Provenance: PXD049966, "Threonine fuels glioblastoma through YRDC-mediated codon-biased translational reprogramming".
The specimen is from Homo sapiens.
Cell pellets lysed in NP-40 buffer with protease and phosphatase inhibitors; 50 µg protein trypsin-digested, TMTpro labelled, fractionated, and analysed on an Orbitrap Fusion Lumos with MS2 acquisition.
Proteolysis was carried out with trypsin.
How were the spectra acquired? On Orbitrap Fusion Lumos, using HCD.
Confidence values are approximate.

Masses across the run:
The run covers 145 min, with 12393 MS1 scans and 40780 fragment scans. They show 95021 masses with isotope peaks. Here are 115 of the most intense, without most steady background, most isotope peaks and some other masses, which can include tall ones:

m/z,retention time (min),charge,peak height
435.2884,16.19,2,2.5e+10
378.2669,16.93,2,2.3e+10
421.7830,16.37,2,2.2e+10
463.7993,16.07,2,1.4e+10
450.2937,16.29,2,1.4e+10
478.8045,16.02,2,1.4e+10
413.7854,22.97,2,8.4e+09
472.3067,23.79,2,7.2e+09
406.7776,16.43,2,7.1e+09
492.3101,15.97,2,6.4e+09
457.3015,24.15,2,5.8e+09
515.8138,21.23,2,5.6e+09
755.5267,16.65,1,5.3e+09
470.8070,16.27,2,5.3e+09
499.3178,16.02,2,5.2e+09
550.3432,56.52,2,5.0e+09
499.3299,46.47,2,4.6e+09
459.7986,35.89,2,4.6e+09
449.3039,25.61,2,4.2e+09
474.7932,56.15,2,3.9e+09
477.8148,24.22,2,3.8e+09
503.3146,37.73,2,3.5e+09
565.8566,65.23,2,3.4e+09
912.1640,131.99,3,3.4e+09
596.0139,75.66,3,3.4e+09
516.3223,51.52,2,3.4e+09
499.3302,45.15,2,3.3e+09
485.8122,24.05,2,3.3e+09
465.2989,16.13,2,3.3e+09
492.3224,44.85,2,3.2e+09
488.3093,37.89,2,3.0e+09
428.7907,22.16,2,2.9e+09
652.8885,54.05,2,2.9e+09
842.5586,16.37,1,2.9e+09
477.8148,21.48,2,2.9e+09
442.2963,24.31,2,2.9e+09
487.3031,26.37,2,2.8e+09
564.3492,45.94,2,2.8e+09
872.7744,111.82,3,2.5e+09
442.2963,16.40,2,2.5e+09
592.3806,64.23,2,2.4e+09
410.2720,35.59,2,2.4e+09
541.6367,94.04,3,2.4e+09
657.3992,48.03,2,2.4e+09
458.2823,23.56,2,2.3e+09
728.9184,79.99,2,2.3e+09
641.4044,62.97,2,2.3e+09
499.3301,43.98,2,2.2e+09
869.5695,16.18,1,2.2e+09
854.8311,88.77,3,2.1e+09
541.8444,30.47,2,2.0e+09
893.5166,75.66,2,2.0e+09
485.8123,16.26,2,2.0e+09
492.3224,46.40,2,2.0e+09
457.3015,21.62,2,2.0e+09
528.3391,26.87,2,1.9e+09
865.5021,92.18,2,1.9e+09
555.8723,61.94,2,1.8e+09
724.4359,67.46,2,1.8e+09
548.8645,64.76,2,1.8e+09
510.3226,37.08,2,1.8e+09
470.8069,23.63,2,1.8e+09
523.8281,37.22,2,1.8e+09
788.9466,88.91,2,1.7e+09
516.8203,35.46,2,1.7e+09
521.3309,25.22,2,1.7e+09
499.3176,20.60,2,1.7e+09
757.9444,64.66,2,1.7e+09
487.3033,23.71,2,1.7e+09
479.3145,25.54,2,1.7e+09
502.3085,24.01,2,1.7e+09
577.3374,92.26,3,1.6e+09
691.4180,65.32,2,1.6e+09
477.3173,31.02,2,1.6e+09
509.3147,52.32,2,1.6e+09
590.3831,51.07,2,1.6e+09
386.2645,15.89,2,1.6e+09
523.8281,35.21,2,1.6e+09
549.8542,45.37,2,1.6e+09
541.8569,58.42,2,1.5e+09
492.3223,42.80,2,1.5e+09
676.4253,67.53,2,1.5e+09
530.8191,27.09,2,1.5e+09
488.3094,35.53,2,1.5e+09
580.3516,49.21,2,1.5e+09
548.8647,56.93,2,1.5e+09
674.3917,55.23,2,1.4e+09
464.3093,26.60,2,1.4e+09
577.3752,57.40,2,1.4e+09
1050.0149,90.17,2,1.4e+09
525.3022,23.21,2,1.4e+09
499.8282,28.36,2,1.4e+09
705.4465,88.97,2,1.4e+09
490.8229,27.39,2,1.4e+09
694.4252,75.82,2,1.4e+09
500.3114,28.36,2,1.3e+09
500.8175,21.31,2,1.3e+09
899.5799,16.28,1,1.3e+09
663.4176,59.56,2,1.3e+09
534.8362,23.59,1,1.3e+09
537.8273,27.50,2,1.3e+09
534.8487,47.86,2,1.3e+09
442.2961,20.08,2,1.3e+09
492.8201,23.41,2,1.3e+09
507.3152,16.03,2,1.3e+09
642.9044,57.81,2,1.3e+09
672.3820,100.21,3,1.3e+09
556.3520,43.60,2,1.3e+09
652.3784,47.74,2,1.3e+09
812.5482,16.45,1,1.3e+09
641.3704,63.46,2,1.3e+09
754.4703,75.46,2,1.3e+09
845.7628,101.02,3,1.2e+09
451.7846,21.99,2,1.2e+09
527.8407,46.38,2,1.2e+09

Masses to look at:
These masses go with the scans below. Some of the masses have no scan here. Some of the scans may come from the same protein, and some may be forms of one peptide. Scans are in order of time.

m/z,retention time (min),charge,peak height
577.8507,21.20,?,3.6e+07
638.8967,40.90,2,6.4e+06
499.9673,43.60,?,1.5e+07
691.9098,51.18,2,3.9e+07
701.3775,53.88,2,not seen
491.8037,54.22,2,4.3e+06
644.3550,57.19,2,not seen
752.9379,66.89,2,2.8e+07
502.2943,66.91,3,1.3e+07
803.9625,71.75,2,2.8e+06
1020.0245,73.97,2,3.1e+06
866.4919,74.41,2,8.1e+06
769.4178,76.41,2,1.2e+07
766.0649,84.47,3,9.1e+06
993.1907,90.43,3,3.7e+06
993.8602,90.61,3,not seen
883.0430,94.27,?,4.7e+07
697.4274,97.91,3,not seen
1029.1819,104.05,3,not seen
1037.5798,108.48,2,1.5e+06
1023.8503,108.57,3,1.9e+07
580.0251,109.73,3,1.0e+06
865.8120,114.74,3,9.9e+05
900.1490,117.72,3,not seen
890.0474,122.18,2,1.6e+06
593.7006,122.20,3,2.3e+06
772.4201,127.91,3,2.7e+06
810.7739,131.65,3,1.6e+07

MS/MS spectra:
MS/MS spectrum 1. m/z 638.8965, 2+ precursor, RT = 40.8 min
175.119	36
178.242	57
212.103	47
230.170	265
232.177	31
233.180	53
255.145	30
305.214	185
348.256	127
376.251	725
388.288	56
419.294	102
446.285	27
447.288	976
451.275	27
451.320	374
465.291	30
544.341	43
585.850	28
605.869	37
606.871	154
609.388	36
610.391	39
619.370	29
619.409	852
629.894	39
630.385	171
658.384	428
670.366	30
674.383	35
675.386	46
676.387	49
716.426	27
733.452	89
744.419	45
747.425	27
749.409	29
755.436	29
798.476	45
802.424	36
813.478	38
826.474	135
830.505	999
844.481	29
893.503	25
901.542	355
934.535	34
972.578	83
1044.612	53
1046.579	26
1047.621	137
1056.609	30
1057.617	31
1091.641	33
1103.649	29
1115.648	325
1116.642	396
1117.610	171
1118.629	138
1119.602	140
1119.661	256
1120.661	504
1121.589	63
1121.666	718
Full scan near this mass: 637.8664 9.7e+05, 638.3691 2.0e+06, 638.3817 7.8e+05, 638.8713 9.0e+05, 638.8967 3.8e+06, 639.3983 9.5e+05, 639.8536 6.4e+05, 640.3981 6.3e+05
Fragment assignments: int(PN) = 212.103; intact tag = 305.214; a1 = 348.256; b1 = 376.251; a2 = 419.294; b2 = 447.288; y6++ = 451.275; y1 = 451.320; b3 = 544.341; y3 = 619.409; parent-H2O++ = 629.894; parent-NH3++ = 630.385; b4 = 658.384; y4-NH3 = 716.426; y4 = 733.452; b5 = 755.436; a6 = 798.476; y5-NH3 = 813.478; b6 = 826.474; y5 = 830.505; y6 = 901.542
What it could be: {"[TMTpro]-AAPNPAK[TMTpro]": "99%"}

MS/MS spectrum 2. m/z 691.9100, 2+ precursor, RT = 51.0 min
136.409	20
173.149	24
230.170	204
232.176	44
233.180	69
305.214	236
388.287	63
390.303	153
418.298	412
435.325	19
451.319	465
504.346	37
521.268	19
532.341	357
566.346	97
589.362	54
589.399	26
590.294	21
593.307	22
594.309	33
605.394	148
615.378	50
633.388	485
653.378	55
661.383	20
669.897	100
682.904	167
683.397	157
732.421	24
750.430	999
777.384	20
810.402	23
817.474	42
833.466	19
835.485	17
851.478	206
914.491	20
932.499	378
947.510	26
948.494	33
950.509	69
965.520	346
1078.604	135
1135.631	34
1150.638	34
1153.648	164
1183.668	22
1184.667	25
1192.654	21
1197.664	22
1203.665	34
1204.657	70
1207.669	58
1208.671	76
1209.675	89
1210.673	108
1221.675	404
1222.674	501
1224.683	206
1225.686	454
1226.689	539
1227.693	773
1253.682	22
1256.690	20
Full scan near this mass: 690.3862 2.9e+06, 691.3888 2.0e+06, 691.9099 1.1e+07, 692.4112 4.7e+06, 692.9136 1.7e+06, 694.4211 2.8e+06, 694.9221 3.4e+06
Fragment assignments: intact tag = 305.214; a1 = 390.303; b1 = 418.298; y1 = 451.319; a2 = 504.346; b2 = 532.341; y2 = 566.346; a3 = 605.394; b3-H2O = 615.378; b3 = 633.388; y3 = 653.378; parent-H2O++ = 682.904; parent-NH3++ = 683.397; y4-H2O = 732.421; y4 = 750.430; b5 = 817.474; y5-H2O = 833.466; y5 = 851.478; b6-H2O = 914.491; b6 = 932.499; y6-H2O = 947.510; y6-NH3 = 948.494; y6 = 965.520
What it could be: {"[TMTpro]-LNTPSDK[TMTpro]": "99%"}

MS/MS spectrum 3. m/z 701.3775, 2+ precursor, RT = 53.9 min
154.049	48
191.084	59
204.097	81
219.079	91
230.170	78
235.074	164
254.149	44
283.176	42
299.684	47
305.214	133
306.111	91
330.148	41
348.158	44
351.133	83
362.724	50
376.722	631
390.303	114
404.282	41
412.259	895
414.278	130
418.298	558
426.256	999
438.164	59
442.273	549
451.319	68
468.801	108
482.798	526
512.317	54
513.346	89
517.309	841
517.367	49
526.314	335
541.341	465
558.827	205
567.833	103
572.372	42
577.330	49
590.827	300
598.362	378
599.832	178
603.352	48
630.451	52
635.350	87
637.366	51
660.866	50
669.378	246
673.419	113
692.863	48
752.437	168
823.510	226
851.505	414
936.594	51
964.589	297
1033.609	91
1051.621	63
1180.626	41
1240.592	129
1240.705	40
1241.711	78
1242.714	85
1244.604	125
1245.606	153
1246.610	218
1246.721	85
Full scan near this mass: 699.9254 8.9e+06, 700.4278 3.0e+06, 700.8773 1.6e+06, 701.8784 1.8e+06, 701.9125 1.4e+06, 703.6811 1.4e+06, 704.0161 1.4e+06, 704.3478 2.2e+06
Fragment assignments: int(M[Oxidation]A-CO) = 191.084; y2 = 204.097; int(M[Oxidation]A) = 219.079; int(SM[Oxidation]) = 235.074; int(VGP) = 254.149; intact tag = 305.214; int(SM[Oxidation]A) = 306.111; int(LSM[Oxidation]-H2O) = 330.148; int(LSM[Oxidation]) = 348.158; y3 = 351.133; b5++ = 376.722; a1 = 414.278; b6++ = 426.256; y4 = 438.164; b1 = 442.273; b7++ = 482.798; a2 = 513.346; b8-H2O++ = 517.309; b8++ = 526.314; b2 = 541.341; b9-H2O++ = 590.827; b3 = 598.362; b9++ = 599.832; b10++ = 635.350; parent-CH4SO++ = 669.378; parent-NH3++ = 692.863; b5 = 752.437; a6 = 823.510; b6 = 851.505; a7 = 936.594; b7 = 964.589; b8-H2O = 1033.609; b8 = 1051.621
What it could be: {"[TMTpro]-HVGPGVLSM[Oxidation]AN": "99%"}

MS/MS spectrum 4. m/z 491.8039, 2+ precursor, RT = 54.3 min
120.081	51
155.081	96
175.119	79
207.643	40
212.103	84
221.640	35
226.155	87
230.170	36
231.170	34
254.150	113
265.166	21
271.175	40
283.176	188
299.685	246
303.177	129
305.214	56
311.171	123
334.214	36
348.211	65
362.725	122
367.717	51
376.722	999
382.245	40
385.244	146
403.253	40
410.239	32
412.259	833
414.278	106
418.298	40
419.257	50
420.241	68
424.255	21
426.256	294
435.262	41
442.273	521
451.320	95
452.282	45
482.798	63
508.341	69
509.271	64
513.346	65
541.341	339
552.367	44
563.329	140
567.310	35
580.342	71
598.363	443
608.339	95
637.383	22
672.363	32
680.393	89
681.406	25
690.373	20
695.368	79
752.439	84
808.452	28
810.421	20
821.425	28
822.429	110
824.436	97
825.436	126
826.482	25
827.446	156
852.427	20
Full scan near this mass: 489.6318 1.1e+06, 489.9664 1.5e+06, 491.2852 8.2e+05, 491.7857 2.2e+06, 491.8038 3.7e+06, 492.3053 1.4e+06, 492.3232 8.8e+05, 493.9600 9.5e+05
Compared with scan 3, this peptide measures about 419.15 Da lighter. The peaks in common include that scan's b1, b2, b3, b5, b5++ and b6++.
Fragment assignments: int(GP) = 155.081; int(GPG) = 212.103; y2 = 231.170; int(VGP) = 254.150; intact tag = 305.214; int(VGPG) = 311.171; b4++ = 348.211; b5-H2O++ = 367.717; b5++ = 376.722; y4 = 385.244; a1 = 414.278; b6++ = 426.256; b1 = 442.273; parent-H2O++ = 482.798; a2 = 513.346; b2 = 541.341; b3 = 598.363; b5 = 752.439
What it could be: {"[TMTpro]-HVGPGVL": "90%"}

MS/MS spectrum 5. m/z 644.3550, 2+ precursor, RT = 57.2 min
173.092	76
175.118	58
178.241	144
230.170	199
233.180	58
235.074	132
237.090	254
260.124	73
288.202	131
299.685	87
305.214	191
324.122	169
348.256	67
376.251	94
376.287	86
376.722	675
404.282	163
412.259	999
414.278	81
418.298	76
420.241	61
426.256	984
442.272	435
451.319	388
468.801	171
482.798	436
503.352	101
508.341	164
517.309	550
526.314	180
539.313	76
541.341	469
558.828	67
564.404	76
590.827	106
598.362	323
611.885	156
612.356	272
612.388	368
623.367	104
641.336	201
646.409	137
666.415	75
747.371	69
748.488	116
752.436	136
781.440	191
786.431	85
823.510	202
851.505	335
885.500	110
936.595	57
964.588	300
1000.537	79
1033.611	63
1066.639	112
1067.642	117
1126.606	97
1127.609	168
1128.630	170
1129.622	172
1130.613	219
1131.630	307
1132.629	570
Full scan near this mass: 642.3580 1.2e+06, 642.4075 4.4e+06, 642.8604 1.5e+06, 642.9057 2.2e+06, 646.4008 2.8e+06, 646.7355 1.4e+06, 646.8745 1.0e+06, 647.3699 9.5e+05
Compared with scan 3, this peptide measures about 114.05 Da lighter. Shared peaks include scan 3's b3, b5, b5++, b6, b6++, b7, b7++ and b8++. Shifted by that mass: that scan's y3 to 237.090 (y2 here), y4 to 324.122 (y3 here).
Fragment assignments: y2-CH4SO = 173.092; int(SM[Oxidation]) = 235.074; y2 = 237.090; y3-CH4SO = 260.124; intact tag = 305.214; y3 = 324.122; b5++ = 376.722; a1 = 414.278; b6++ = 426.256; b1 = 442.272; b7++ = 482.798; b8-H2O++ = 517.309; b8++ = 526.314; b2 = 541.341; b9-H2O++ = 590.827; b3 = 598.362; parent-CH4SO++ = 612.356; y8 = 747.371; b5 = 752.436; a6 = 823.510; b6 = 851.505; a7 = 936.595; b7 = 964.588; b8-H2O = 1033.611
What it could be: {"[TMTpro]-HVGPGVLSM[Oxidation]A": "99%"}

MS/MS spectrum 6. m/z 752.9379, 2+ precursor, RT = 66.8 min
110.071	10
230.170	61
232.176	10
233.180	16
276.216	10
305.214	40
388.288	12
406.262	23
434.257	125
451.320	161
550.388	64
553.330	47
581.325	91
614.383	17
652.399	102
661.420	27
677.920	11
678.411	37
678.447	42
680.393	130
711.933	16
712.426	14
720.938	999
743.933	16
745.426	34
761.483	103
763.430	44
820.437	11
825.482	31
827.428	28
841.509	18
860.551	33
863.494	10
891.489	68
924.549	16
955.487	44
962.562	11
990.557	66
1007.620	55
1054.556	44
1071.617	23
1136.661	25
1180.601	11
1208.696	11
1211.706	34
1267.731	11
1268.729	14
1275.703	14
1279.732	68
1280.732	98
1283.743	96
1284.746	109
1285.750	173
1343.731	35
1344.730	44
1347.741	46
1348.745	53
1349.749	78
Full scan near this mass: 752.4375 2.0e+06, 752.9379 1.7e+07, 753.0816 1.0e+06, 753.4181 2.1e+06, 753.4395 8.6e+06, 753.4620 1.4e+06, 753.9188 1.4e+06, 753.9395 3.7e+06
Fragment assignments: intact tag = 305.214; a1 = 406.262; b1 = 434.257; y1 = 451.320; y2 = 550.388; a2 = 553.330; b2 = 581.325; a3 = 652.399; y3-NH3 = 661.420; y3 = 678.447; b3 = 680.393; parent-CH4SO++ = 720.938; parent-H2O++ = 743.933; y4-CH4SO = 761.483; b4-CH4SO = 763.430; y4 = 825.482; b4 = 827.428; y5-CH4SO = 860.551; b5-CH4SO = 891.489; y5 = 924.549; b5 = 955.487; b6-CH4SO = 990.557; y6-CH4SO = 1007.620; b6 = 1054.556; y6 = 1071.617
What it could be: {"[TMTpro]-EFVM[Oxidation]QVK[TMTpro]": "99%"}

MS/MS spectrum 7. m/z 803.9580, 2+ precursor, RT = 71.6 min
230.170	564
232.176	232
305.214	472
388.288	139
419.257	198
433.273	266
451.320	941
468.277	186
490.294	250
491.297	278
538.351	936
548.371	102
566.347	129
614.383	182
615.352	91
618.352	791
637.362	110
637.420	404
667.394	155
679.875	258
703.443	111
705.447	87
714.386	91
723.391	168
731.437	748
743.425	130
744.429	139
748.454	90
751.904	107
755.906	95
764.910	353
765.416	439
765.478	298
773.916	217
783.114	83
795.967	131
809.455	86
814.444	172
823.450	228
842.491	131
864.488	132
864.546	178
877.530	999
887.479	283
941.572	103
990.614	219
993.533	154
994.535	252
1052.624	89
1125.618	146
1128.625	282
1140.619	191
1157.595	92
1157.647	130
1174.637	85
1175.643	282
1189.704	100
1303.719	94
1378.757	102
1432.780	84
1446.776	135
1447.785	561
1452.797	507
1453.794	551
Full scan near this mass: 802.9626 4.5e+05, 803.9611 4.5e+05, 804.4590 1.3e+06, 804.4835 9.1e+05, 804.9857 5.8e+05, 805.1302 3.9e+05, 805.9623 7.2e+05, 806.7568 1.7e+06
Fragment assignments: intact tag = 305.214; b1 = 433.273; y1 = 451.320; b2 = 490.294; y2 = 614.383; b3 = 637.362; y3 = 743.425; b4 = 765.416; y4 = 842.491; b5 = 864.488; b6 = 993.533; y7 = 1174.637
What it could be: {"[TMTpro]-QGFQVEYK[TMTpro]": "99%"}

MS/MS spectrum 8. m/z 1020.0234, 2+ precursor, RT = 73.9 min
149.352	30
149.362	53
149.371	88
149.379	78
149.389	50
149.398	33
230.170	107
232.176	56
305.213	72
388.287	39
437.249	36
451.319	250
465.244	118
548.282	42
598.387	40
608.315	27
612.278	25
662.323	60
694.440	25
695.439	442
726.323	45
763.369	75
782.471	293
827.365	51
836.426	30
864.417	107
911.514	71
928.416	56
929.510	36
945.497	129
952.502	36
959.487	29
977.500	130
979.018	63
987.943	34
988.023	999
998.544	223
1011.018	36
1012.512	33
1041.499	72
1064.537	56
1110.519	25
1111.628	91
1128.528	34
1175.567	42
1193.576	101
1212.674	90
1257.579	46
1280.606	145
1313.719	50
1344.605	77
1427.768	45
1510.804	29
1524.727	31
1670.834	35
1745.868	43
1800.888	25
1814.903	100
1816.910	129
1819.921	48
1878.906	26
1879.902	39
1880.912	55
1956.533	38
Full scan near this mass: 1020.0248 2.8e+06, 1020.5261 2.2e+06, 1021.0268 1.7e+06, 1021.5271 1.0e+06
Fragment assignments: intact tag = 305.213; a1 = 437.249; y1 = 451.319; b1 = 465.244; b2-CH4SO = 548.282; y2 = 598.387; b2 = 612.278; b3-CH4SO = 662.323; y3 = 695.439; b3 = 726.323; b4-CH4SO = 763.369; y4 = 782.471; b4 = 827.365; b5-CH4SO = 864.417; y5 = 911.514; b5 = 928.416; b6-CH4SO = 977.500; parent-CH4SO++ = 988.023; y6 = 998.544; parent-H2O++ = 1011.018; b6 = 1041.499; b7-CH4SO = 1064.537; b7-H2O = 1110.519; y7 = 1111.628; b7 = 1128.528; b8-CH4SO = 1193.576; y8 = 1212.674; b8 = 1257.579; b9-CH4SO = 1280.606; y9 = 1313.719; b9 = 1344.605; y10 = 1427.768; y11-CH4SO = 1510.804; b11-CH4SO = 1524.727
What it could be: {"[TMTpro]-C[Carbamidomethyl]M[Oxidation]NTTLSESPFK[TMTpro]": "99%"}

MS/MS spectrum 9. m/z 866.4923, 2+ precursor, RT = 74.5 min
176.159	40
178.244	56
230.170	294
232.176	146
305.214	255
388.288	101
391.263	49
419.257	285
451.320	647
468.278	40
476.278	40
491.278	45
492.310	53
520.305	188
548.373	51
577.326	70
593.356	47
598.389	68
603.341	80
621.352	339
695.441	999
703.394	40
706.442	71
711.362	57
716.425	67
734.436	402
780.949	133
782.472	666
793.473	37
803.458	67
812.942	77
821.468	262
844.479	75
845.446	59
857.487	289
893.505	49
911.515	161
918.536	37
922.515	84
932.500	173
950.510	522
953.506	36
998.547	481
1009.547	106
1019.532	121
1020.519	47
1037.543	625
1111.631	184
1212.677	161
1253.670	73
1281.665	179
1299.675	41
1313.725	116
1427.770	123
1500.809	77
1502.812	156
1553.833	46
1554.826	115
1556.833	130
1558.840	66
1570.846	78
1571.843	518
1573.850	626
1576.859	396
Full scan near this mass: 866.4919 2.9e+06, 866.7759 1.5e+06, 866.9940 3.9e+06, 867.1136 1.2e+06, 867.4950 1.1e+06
Relative to scan 8, this peptide measures about 307.06 Da lighter. Recurring here: that scan's y2, y3, y4, y5, y6, y7, y8 and y9. Moved by the same mass: scan 8's b3 to 419.257 (b1 here), b4 to 520.305 (b2 here), b5 to 621.352 (b3 here), b6 to 734.436 (b4 here), b7 to 821.468 (b5 here).
Fragment assignments: intact tag = 305.214; a1 = 391.263; b1 = 419.257; y1 = 451.320; a2 = 492.310; b2 = 520.305; a3 = 593.356; y2 = 598.389; b3-H2O = 603.341; b3 = 621.352; y3 = 695.441; a4 = 706.442; b4-H2O = 716.425; b4 = 734.436; y4 = 782.472; a5 = 793.473; b5-H2O = 803.458; b5 = 821.468; parent-H2O++ = 857.487; y5-H2O = 893.505; y5 = 911.515; a6 = 922.515; b6-H2O = 932.500; b6 = 950.510; y6 = 998.547; a7 = 1009.547; b7-H2O = 1019.532; b7-NH3 = 1020.519; b7 = 1037.543; y7 = 1111.631; y8 = 1212.677; a9 = 1253.670; b9 = 1281.665; y9 = 1313.725
What it could be: {"[TMTpro]-NTTLSESPFK[TMTpro]": "99%"}

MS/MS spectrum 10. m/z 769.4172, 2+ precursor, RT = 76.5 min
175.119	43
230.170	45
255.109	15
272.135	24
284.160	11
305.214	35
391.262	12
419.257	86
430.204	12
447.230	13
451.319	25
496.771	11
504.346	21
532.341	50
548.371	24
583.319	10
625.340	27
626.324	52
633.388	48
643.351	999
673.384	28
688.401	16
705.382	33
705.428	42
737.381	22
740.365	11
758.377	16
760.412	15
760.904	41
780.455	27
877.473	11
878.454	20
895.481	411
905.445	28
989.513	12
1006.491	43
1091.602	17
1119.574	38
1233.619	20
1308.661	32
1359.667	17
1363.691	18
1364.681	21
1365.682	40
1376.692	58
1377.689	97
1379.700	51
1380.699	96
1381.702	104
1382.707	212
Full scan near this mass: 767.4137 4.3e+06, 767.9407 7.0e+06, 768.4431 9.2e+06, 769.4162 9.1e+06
Fragment assignments: y1 = 175.119; y2-NH3 = 272.135; int(PVS) = 284.160; intact tag = 305.214; a1 = 391.262; b1 = 419.257; y4-NH3 = 430.204; y4 = 447.230; a2 = 504.346; b2 = 532.341; y6-H2O = 625.340; y6-NH3 = 626.324; b3 = 633.388; y6 = 643.351; y7-H2O = 740.365; y7 = 758.377; parent-H2O++ = 760.412; parent-NH3++ = 760.904; b4 = 780.455; b5-H2O = 877.473; b5-NH3 = 878.454; b5 = 895.481; y8 = 905.445; y9 = 1006.491; b7 = 1091.602; y10 = 1119.574
What it could be: {"[TMTpro]-NLTFDPVSANR": "99%"}

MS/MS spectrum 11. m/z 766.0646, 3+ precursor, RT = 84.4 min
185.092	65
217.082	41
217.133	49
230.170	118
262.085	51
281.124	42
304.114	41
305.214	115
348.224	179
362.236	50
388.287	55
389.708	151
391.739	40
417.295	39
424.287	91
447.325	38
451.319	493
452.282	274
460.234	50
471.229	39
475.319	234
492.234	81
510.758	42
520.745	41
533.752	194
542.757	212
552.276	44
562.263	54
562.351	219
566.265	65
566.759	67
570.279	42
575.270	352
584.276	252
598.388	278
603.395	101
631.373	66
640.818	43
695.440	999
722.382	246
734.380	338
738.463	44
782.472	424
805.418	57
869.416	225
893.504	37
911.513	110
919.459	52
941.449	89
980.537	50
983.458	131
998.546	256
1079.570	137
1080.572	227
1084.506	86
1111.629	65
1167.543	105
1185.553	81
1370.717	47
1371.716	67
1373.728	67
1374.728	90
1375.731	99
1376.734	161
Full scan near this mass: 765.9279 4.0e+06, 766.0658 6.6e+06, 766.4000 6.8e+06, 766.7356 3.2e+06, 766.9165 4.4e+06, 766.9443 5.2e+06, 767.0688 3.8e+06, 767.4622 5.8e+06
Against scan 8, this peptide measures about 257.14 Da heavier. Recurring here: that scan's y1, y2, y3, y4, y5, y6 and y7. Moved by the same mass: scan 8's b1 to 722.382 (b4 here), b2 to 869.416 (b5 here), b3 to 983.458 (b6 here), b4 to 1084.506 (b7 here), b5 to 1185.553 (b8 here).
Fragment assignments: int(SP) = 185.092; int(SE) = 217.082; int(M[Oxidation]N) = 262.085; int(SES) = 304.114; intact tag = 305.214; y3++ = 348.224; b1 = 362.236; y4++ = 391.739; a2 = 447.325; y1 = 451.319; b2 = 475.319; b3 = 562.351; y2 = 598.388; y3 = 695.440; b4 = 722.382; y4 = 782.472; b5-CH4SO = 805.418; b5 = 869.416; y5-H2O = 893.504; y5 = 911.513; b6-CH4SO = 919.459; y6-H2O = 980.537; b6 = 983.458; y6 = 998.546; b7 = 1084.506; y7 = 1111.629; b8-H2O = 1167.543; b8 = 1185.553
What it could be: {"[TMTpro]-GISC[Carbamidomethyl]M[Oxidation]NTTLSESPFK[TMTpro]": "99%"}

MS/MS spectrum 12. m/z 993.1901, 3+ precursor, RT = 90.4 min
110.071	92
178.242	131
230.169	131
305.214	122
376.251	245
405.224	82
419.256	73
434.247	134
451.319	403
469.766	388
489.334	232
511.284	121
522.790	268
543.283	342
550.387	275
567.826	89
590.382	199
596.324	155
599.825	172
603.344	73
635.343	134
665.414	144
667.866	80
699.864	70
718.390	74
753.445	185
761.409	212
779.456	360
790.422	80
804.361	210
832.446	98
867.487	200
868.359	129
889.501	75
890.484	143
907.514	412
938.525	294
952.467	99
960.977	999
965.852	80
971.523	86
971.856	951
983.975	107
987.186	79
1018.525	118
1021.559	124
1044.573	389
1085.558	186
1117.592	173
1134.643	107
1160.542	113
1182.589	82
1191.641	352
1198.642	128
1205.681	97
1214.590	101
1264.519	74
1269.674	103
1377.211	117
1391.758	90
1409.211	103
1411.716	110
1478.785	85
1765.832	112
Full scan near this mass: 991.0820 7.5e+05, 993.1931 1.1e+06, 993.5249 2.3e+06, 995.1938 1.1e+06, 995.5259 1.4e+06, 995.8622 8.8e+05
Fragment assignments: imm H = 110.071; intact tag = 305.214; b1 = 376.251; y1 = 451.319; b2 = 489.334; y6++ = 522.790; y2 = 550.387; b3 = 590.382; y7++ = 596.324; y3 = 665.414; b4 = 753.445; y4 = 779.456; y11++ = 790.422; b5 = 867.487; y5-H2O = 889.501; y5-NH3 = 890.484; y5 = 907.514; b6 = 938.525; parent-CH4SO+++ = 971.856; parent-H2O+++ = 987.186; b7-CH4SO = 1021.559; y6 = 1044.573; b7 = 1085.558; b8-CH4SO = 1134.643; y7 = 1191.641; b8 = 1198.642; b9-CH4SO = 1205.681; b19++ = 1214.590; b9 = 1269.674; y9 = 1391.758; y10 = 1478.785
What it could be: {"[TMTpro]-AITYNAM[Oxidation]LAETSTVFHQNDVK[TMTpro]": "99%"}

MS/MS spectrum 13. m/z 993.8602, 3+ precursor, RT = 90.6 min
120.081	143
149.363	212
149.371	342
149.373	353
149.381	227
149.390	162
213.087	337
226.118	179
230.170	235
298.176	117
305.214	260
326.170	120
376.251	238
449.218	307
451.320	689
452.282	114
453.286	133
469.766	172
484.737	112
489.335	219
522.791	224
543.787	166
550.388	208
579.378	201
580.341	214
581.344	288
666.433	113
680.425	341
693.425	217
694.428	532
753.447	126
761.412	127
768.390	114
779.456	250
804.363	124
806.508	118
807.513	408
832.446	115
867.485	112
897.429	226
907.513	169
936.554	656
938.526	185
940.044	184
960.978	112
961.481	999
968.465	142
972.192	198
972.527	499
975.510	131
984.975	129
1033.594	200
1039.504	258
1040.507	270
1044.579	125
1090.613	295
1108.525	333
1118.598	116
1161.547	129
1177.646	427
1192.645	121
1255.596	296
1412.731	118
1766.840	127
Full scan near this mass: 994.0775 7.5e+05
Fragment assignments: imm F = 120.081; intact tag = 305.214; b1 = 376.251; y1 = 451.320; b2 = 489.335; y6++ = 522.791; y2 = 550.388; b4 = 753.447; y4 = 779.456; b5 = 867.485; y5 = 907.513; b6 = 938.526; y6 = 1044.579
What it could be: {"[TMTpro]-AITYNAM[Oxidation]LAETSTVFHQNDVK[TMTpro] picked at isotope +2": "99%"}

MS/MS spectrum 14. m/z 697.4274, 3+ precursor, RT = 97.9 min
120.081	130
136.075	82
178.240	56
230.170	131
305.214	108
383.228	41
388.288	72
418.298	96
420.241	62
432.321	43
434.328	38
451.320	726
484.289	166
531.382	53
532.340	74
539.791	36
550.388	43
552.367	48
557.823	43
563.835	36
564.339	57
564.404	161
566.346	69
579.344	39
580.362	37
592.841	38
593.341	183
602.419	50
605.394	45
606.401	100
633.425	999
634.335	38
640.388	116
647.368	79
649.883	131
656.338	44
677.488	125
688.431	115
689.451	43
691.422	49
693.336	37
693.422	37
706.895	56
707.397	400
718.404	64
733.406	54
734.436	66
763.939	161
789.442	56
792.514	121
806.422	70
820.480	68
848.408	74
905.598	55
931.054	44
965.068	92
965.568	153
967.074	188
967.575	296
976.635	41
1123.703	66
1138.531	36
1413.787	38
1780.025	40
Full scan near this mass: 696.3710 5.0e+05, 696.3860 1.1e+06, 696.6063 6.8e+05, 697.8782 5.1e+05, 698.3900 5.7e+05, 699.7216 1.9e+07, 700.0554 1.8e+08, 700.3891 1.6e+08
Fragment assignments: imm F = 120.081; intact tag = 305.214; b1 = 420.241; y1 = 451.320; b3++ = 484.289; b4++ = 557.823; y2 = 564.404; b5++ = 593.341; b6++ = 649.883; y3 = 677.488; parent-H2O+++ = 691.422; b7++ = 707.397; b8++ = 763.939; y4 = 792.514; b9++ = 820.480; y5 = 905.598; b3 = 967.575; y6 = 976.635; y7 = 1123.703; b7 = 1413.787
What it could be: {"[TMTpro]-DK[TMTpro]DFAIDIIK[TMTpro]": "99%"}

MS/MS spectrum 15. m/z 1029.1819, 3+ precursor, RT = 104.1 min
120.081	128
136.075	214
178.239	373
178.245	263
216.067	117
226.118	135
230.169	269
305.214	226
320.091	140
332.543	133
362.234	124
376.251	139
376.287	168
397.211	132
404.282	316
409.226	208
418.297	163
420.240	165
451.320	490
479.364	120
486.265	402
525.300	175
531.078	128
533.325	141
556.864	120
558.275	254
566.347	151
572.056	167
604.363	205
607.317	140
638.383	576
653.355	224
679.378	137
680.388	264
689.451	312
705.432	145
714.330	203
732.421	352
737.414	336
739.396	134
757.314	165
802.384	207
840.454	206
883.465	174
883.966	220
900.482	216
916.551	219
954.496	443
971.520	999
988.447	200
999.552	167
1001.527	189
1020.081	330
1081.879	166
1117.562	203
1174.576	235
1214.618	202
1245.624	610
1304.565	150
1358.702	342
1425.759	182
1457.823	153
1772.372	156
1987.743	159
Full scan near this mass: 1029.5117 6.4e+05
Fragment assignments: imm Y = 136.075; intact tag = 305.214; b1 = 362.234; y4++ = 409.226; y1 = 451.320; y6++ = 486.265; b2 = 525.300; y2 = 566.347; b3 = 638.383; y3 = 680.388; int(PQTWED) = 757.314; b4 = 840.454; b5 = 954.496; y6 = 971.520; b6 = 1117.562; b7 = 1174.576; b8 = 1245.624; b9 = 1358.702
What it could be: {"[TMTpro]-GYIW[Oxidation]NYGAIPQTWEDPGHNDK[TMTpro]": "90%"}

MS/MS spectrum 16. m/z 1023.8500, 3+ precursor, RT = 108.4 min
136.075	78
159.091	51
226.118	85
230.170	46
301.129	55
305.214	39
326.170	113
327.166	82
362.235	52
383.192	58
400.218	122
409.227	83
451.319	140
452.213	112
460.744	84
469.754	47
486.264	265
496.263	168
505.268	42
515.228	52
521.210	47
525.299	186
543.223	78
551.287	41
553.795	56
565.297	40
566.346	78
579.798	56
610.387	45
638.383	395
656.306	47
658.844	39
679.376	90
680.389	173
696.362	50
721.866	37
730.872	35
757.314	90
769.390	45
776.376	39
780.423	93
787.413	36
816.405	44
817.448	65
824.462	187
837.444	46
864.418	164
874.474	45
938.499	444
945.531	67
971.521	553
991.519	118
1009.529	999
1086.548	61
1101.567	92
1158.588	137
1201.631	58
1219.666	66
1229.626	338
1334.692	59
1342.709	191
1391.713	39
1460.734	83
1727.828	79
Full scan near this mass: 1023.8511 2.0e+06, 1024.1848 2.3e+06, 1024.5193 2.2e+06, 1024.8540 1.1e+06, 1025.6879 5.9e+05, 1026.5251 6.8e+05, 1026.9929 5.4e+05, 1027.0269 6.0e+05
Against scan 15, this peptide measures about 16.00 Da lighter. The peaks in common include scan 15's b2, b3, y1, y2, y3, y4++, y6 and y6++. Shifted by that mass: scan 15's b4 to 824.462, b5 to 938.499, b6 to 1101.567, b7 to 1158.588, b8 to 1229.626.
Fragment assignments: imm Y = 136.075; imm W = 159.091; int(PQ) = 226.118; int(WN) = 301.129; intact tag = 305.214; int(PQT) = 327.166; b1 = 362.235; y4-H2O++ = 400.218; y4++ = 409.227; y1 = 451.319; y6++ = 486.264; int(WNYG) = 521.210; b2 = 525.299; y2 = 566.346; a3 = 610.387; b3 = 638.383; y3 = 680.389; int(PQTWED) = 757.314; y4 = 817.448; b4 = 824.462; y12++ = 864.418; y5 = 874.474; b5 = 938.499; y6 = 971.521; y7 = 1086.548; b6 = 1101.567; b7 = 1158.588; a8 = 1201.631; b8 = 1229.626; b9 = 1342.709; y12 = 1727.828
What it could be: {"[TMTpro]-GYIWNYGAIPQTWEDPGHNDK[TMTpro]": "99%"}

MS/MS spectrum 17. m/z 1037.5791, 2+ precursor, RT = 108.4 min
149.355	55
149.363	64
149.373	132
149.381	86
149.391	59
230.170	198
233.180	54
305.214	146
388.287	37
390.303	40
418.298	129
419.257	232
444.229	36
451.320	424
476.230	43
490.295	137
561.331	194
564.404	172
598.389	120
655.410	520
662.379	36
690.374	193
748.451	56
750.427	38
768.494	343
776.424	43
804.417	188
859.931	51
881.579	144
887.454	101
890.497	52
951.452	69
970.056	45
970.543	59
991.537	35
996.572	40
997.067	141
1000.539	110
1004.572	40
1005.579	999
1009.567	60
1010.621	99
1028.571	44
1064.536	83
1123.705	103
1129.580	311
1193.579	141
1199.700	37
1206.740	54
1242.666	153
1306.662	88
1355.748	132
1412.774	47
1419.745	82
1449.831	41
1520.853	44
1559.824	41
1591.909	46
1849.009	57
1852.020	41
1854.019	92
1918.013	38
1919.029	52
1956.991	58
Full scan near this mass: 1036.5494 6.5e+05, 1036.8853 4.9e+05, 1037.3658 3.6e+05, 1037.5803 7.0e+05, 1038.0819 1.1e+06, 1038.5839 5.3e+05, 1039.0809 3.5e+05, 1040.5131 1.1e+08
Fragment assignments: intact tag = 305.214; b1 = 419.257; y1 = 451.320; b2 = 490.295; b3 = 561.331; y2 = 598.389; y3 = 655.410; a4 = 662.379; b4 = 690.374; y4 = 768.494; a5 = 776.424; b5 = 804.417; y5 = 881.579; b6-CH4SO = 887.454; b6 = 951.452; b7-CH4SO = 1000.539; parent-CH4SO++ = 1005.579; y6 = 1010.621; parent-H2O++ = 1028.571; b7 = 1064.536; y7 = 1123.705; b8-CH4SO = 1129.580; b8 = 1193.579; y8-CH4SO = 1206.740; b9-CH4SO = 1242.666; b9 = 1306.662; b10-CH4SO = 1355.748; b11-CH4SO = 1412.774; b10 = 1419.745; y10-CH4SO = 1449.831; y12-CH4SO = 1591.909
What it could be: {"[TMTpro]-NAAENM[Oxidation]LEILGFK[TMTpro]": "99%"}

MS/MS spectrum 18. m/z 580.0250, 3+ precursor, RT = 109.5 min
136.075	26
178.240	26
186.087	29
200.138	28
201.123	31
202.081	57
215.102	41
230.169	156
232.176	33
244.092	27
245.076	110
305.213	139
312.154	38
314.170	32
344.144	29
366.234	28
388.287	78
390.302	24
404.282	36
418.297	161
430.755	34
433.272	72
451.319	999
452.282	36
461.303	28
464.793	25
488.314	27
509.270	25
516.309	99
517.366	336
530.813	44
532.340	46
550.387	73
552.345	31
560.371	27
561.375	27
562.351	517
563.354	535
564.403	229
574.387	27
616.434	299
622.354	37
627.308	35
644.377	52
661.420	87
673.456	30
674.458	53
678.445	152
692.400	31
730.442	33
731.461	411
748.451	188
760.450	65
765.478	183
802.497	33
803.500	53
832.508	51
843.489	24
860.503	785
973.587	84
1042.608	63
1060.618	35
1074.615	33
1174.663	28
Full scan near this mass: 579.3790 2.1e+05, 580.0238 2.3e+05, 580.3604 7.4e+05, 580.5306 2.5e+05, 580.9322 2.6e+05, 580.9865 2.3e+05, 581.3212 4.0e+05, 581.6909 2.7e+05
Fragment assignments: int(LS) = 201.123; int(SN) = 202.081; int(VD) = 215.102; int(DE) = 245.076; intact tag = 305.213; int(VVD) = 314.170; int(VDE) = 344.144; a1 = 390.302; b1 = 418.297; y1 = 451.319; b2 = 517.366; y2 = 564.403; b3 = 616.434; y3-NH3 = 661.420; y3 = 678.445; b4 = 731.461; y4-NH3 = 748.451; y4 = 765.478; a5 = 832.508; b5 = 860.503; b6 = 973.587; b7-H2O = 1042.608; b7 = 1060.618; b8 = 1174.663
What it could be: {"[TMTpro]-IVVDELSNLK[TMTpro]": "99%"}

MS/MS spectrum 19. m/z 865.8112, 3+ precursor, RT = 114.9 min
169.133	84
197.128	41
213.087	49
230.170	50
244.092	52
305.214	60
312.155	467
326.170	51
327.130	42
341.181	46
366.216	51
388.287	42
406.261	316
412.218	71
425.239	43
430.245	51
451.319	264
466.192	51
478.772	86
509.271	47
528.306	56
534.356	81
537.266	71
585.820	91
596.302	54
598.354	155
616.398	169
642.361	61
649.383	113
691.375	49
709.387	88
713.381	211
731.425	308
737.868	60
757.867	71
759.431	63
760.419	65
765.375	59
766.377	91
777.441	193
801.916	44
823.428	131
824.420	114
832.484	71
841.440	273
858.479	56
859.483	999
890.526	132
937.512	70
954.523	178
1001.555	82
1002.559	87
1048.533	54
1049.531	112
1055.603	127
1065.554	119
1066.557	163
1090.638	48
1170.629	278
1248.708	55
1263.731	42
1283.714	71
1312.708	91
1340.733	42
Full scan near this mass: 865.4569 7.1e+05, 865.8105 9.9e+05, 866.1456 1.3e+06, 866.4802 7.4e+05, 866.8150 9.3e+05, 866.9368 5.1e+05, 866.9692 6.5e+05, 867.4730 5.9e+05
Fragment assignments: int(PV-CO) = 169.133; int(PV) = 197.128; int(DQ) = 244.092; intact tag = 305.214; int(PVD) = 312.155; int(PLD) = 326.170; b1 = 406.261; y4-H2O++ = 412.218; int(PVDI) = 425.239; y1 = 451.319; y2-CH4SO = 534.356; y2 = 598.354; b3 = 616.398; y3-CH4SO = 649.383; y3 = 713.381; b4 = 731.425; y4-CH4SO = 777.441; y4-H2O = 823.428; y4-NH3 = 824.420; y4 = 841.440; b5 = 859.483; y5-CH4SO = 890.526; y5 = 954.523; b7 = 1055.603; y7-CH4SO = 1090.638; b8 = 1170.629; y9-CH4SO = 1248.708; b9 = 1283.714; y9 = 1312.708; b10 = 1340.733
What it could be: {"[TMTpro]-TPLDQPVDIGTSLIQDM[Oxidation]K[TMTpro]": "99%"}

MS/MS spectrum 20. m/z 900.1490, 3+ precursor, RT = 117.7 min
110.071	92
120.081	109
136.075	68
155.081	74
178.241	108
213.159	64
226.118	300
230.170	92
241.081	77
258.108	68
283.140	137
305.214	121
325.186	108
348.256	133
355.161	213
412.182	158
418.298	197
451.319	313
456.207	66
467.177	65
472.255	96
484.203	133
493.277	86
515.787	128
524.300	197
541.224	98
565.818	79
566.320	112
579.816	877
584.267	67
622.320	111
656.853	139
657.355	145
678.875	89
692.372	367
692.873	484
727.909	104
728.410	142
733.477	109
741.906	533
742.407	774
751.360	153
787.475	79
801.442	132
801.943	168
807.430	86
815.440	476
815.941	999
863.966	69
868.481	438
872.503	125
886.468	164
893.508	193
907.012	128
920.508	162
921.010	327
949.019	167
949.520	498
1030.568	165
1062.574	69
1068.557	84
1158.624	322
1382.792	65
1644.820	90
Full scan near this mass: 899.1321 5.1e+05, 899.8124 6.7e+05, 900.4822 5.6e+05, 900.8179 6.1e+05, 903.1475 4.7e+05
Fragment assignments: imm H = 110.071; imm F = 120.081; int(PGA) = 226.118; int(QPG) = 283.140; intact tag = 305.214; int(PGAV) = 325.186; int(PQE) = 355.161; int(GPQE) = 412.182; int(PGAVF) = 472.255; int(PQEE) = 484.203; int(PLGPQ) = 493.277; b6++ = 515.787; b7++ = 579.816; int(PLGPQE) = 622.320; b9++ = 656.853; b9++ M+1 = 657.355; b10++ = 692.372; b10++ M+1 = 692.873; b4 = 733.477; b11++ = 741.906; b11++ M+1 = 742.407; b12++ = 815.440; b12++ M+1 = 815.941; b13++ = 863.966; b5 = 893.508; b14++ = 920.508; b14++ M+1 = 921.010; b15++ = 949.019; b15++ M+1 = 949.520; b6 = 1030.568; y10 = 1068.557; b7 = 1158.624
What it could be: {"[TMTpro]-TLTLC[Carbamidomethyl]HQPGAVFPLGPQEEVLS picked at isotope +1": "98%"}

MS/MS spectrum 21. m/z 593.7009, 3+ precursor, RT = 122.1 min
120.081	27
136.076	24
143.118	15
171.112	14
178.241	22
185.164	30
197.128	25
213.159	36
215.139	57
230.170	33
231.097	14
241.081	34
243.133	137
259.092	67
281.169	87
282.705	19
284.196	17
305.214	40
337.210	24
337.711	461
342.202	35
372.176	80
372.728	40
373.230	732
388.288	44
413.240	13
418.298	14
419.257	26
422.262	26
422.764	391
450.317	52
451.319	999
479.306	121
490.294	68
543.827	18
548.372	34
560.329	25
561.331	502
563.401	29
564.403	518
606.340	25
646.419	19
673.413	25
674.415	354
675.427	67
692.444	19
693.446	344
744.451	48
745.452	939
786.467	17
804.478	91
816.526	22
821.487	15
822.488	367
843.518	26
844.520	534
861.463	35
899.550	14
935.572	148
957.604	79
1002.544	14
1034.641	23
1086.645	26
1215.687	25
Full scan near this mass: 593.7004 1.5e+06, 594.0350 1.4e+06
Fragment assignments: int(AV-CO) = 143.118; int(AV) = 171.112; int(VL-CO) = 185.164; int(VL) = 213.159; int(LE-CO) = 215.139; int(EE-CO) = 231.097; int(EE-H2O) = 241.081; int(LE) = 243.133; int(EE) = 259.092; y2++ = 282.705; int(IAV) = 284.196; intact tag = 305.214; int(VLE) = 342.202; int(LEE) = 372.176; int(AVLE) = 413.240; b1 = 419.257; y1 = 451.319; b2 = 490.294; b3 = 561.331; y2 = 564.403; a4 = 646.419; b4 = 674.415; y3 = 693.446; b5 = 745.452; y4-H2O = 804.478; a6 = 816.526; y4 = 822.488; b6 = 844.520; y5 = 935.572; b7 = 957.604; y6 = 1034.641; b8 = 1086.645; b9 = 1215.687
What it could be: {"[TMTpro]-NAAIAVLEELK[TMTpro]": "99%"}

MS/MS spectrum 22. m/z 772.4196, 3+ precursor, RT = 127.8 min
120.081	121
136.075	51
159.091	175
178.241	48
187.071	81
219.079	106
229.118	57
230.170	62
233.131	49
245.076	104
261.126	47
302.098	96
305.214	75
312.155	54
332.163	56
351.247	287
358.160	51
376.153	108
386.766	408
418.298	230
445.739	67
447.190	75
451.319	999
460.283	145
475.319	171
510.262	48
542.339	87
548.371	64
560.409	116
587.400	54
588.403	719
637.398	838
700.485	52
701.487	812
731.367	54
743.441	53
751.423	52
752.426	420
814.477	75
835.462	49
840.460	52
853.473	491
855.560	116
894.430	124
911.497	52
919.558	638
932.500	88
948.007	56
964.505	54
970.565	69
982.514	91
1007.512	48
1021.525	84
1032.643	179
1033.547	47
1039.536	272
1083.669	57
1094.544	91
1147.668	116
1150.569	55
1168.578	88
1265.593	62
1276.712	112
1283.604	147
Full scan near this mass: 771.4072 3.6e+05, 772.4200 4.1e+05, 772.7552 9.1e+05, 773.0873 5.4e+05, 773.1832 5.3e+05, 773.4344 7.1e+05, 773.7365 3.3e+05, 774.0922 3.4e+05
Fragment assignments: imm W = 159.091; int(EG) = 187.071; int(AM[Oxidation]) = 219.079; int(ID) = 229.118; int(M[Oxidation]I-CO) = 233.131; int(DE) = 245.076; int(M[Oxidation]I) = 261.126; int(DEG) = 302.098; intact tag = 305.214; int(LAM[Oxidation]) = 332.163; int(IDE) = 358.160; int(M[Oxidation]ID) = 376.153; b1 = 418.298; int(AM[Oxidation]ID) = 447.190; y1 = 451.319; b2 = 475.319; a3 = 560.409; b3 = 588.403; y2 = 637.398; b4 = 701.487; y3 = 752.426; y4-H2O = 835.462; y4 = 853.473; b6-CH4SO = 855.560; b6 = 919.558; y5-H2O = 964.505; y5 = 982.514; y6-H2O = 1021.525; b7 = 1032.643; y6 = 1039.536; b8-CH4SO = 1083.669; b8 = 1147.668; y7-H2O = 1150.569; y7 = 1168.578; y8-H2O = 1265.593; b9 = 1276.712; y8 = 1283.604
What it could be: {"[TMTpro]-LGILAM[Oxidation]IDEGETDWK[TMTpro]": "99%"}

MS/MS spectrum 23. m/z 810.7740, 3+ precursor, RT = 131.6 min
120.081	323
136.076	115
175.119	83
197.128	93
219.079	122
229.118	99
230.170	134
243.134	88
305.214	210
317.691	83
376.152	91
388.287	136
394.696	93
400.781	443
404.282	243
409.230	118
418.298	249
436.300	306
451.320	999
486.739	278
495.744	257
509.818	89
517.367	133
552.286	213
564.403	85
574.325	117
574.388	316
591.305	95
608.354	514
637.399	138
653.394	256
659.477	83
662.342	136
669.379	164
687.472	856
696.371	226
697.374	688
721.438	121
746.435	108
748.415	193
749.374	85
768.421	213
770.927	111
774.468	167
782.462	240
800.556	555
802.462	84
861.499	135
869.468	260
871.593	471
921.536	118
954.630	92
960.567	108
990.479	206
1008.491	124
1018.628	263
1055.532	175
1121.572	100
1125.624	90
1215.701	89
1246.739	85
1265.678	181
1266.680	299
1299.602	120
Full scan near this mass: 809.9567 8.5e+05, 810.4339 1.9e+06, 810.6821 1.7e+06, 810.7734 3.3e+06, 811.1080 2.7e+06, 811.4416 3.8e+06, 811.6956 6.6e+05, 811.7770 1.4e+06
Fragment assignments: intact tag = 305.214; int(M[Oxidation]ID) = 376.152; b1 = 404.282; y1 = 451.320; b2 = 517.367; b3 = 574.388; y2 = 653.394; a4 = 659.477; b4 = 687.472; y3 = 768.421; b5 = 800.556; y4 = 869.468; b6 = 871.593; b7-CH4SO = 954.630; b7 = 1018.628; y6 = 1055.532; b9 = 1246.739; y8 = 1299.602
What it could be: {"[TMTpro]-VLGILAM[Oxidation]IDEGETDW[Oxidation]K[TMTpro]": "75%"}

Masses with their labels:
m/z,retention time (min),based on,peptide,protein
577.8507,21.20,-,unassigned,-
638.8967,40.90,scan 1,[TMTpro]-AAPNPAK[TMTpro],STAU1
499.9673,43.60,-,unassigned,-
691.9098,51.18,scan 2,[TMTpro]-LNTPSDK[TMTpro],TMEM70
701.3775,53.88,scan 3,[TMTpro]-HVGPGVLSM[Oxidation]AN,PPIF
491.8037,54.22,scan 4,[TMTpro]-HVGPGVL,PPIF
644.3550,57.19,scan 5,[TMTpro]-HVGPGVLSM[Oxidation]A,PPIF
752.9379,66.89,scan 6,[TMTpro]-EFVM[Oxidation]QVK[TMTpro],STAU1 (or a close relative)
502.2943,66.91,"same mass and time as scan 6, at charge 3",[TMTpro]-EFVM[Oxidation]QVK[TMTpro],STAU1 (or a close relative)
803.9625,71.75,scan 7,[TMTpro]-QGFQVEYK[TMTpro],STAU1
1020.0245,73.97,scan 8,[TMTpro]-C[Carbamidomethyl]M[Oxidation]NTTLSESPFK[TMTpro],PPA1
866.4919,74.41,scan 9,[TMTpro]-NTTLSESPFK[TMTpro],PPA1
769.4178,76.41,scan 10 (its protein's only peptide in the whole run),[TMTpro]-NLTFDPVSANR,TRIM65 (rests on one peptide)
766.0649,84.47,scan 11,[TMTpro]-GISC[Carbamidomethyl]M[Oxidation]NTTLSESPFK[TMTpro],PPA1
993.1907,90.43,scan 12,[TMTpro]-AITYNAM[Oxidation]LAETSTVFHQNDVK[TMTpro],TMEM70
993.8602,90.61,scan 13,[TMTpro]-AITYNAM[Oxidation]LAETSTVFHQNDVK[TMTpro] picked at isotope +2,TMEM70
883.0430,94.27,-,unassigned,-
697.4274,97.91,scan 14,[TMTpro]-DK[TMTpro]DFAIDIIK[TMTpro],PPA1
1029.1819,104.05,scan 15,[TMTpro]-GYIW[Oxidation]NYGAIPQTWEDPGHNDK[TMTpro],PPA1
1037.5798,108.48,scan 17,[TMTpro]-NAAENM[Oxidation]LEILGFK[TMTpro],STAU1
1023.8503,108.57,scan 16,[TMTpro]-GYIWNYGAIPQTWEDPGHNDK[TMTpro],PPA1
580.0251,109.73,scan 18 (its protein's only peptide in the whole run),[TMTpro]-IVVDELSNLK[TMTpro],ASDURF (rests on one peptide)
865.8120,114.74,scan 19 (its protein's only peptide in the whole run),[TMTpro]-TPLDQPVDIGTSLIQDM[Oxidation]K[TMTpro],LZTR1 (rests on one peptide)
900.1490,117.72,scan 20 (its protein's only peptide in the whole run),[TMTpro]-TLTLC[Carbamidomethyl]HQPGAVFPLGPQEEVLS picked at isotope +1,TRIM65 (rests on one peptide)
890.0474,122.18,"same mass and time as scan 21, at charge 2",[TMTpro]-NAAIAVLEELK[TMTpro],STAU1
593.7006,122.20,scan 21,[TMTpro]-NAAIAVLEELK[TMTpro],STAU1
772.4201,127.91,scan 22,[TMTpro]-LGILAM[Oxidation]IDEGETDWK[TMTpro],PPA1
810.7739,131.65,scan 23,[TMTpro]-VLGILAM[Oxidation]IDEGETDW[Oxidation]K[TMTpro] (uncertain),"PPA1, if the peptide is right"

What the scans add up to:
- Scans 1, 6, 7, 17 and 21: 5 peptides of Double-stranded RNA-binding protein Staufen homolog 1 (STAU1, O95793). These scans cover residues 240-250, 318-324, 343-355, 442-448 and 500-507 of its 577 residues. 1 of the peptides could also come from a close relative.
- Scans 2, 12 and 13: 2 peptides of Transmembrane protein 70, mitochondrial (TMEM70, Q9BUB7). These scans cover residues 82-88 and 181-201 of its 260 residues.
- Scans 3, 4 and 5: 3 peptides of Peptidyl-prolyl cis-trans isomerase F, mitochondrial (PPIF, P30405). These scans cover residues 134-144 of its 207 residues.
- Scans 8, 9, 11, 14, 15, 16 and 22: 6 peptides of Inorganic pyrophosphatase (PPA1, Q15181). These scans cover residues 89-109, 141-155, 212-221 and 239-253 of its 289 residues. Scan 23 may belong here too.
- Scans 10 and 20: 2 peptides of E3 ubiquitin-protein ligase TRIM65 (TRIM65, Q6PJ69). These scans cover residues 332-342 and 496-517 of its 517 residues.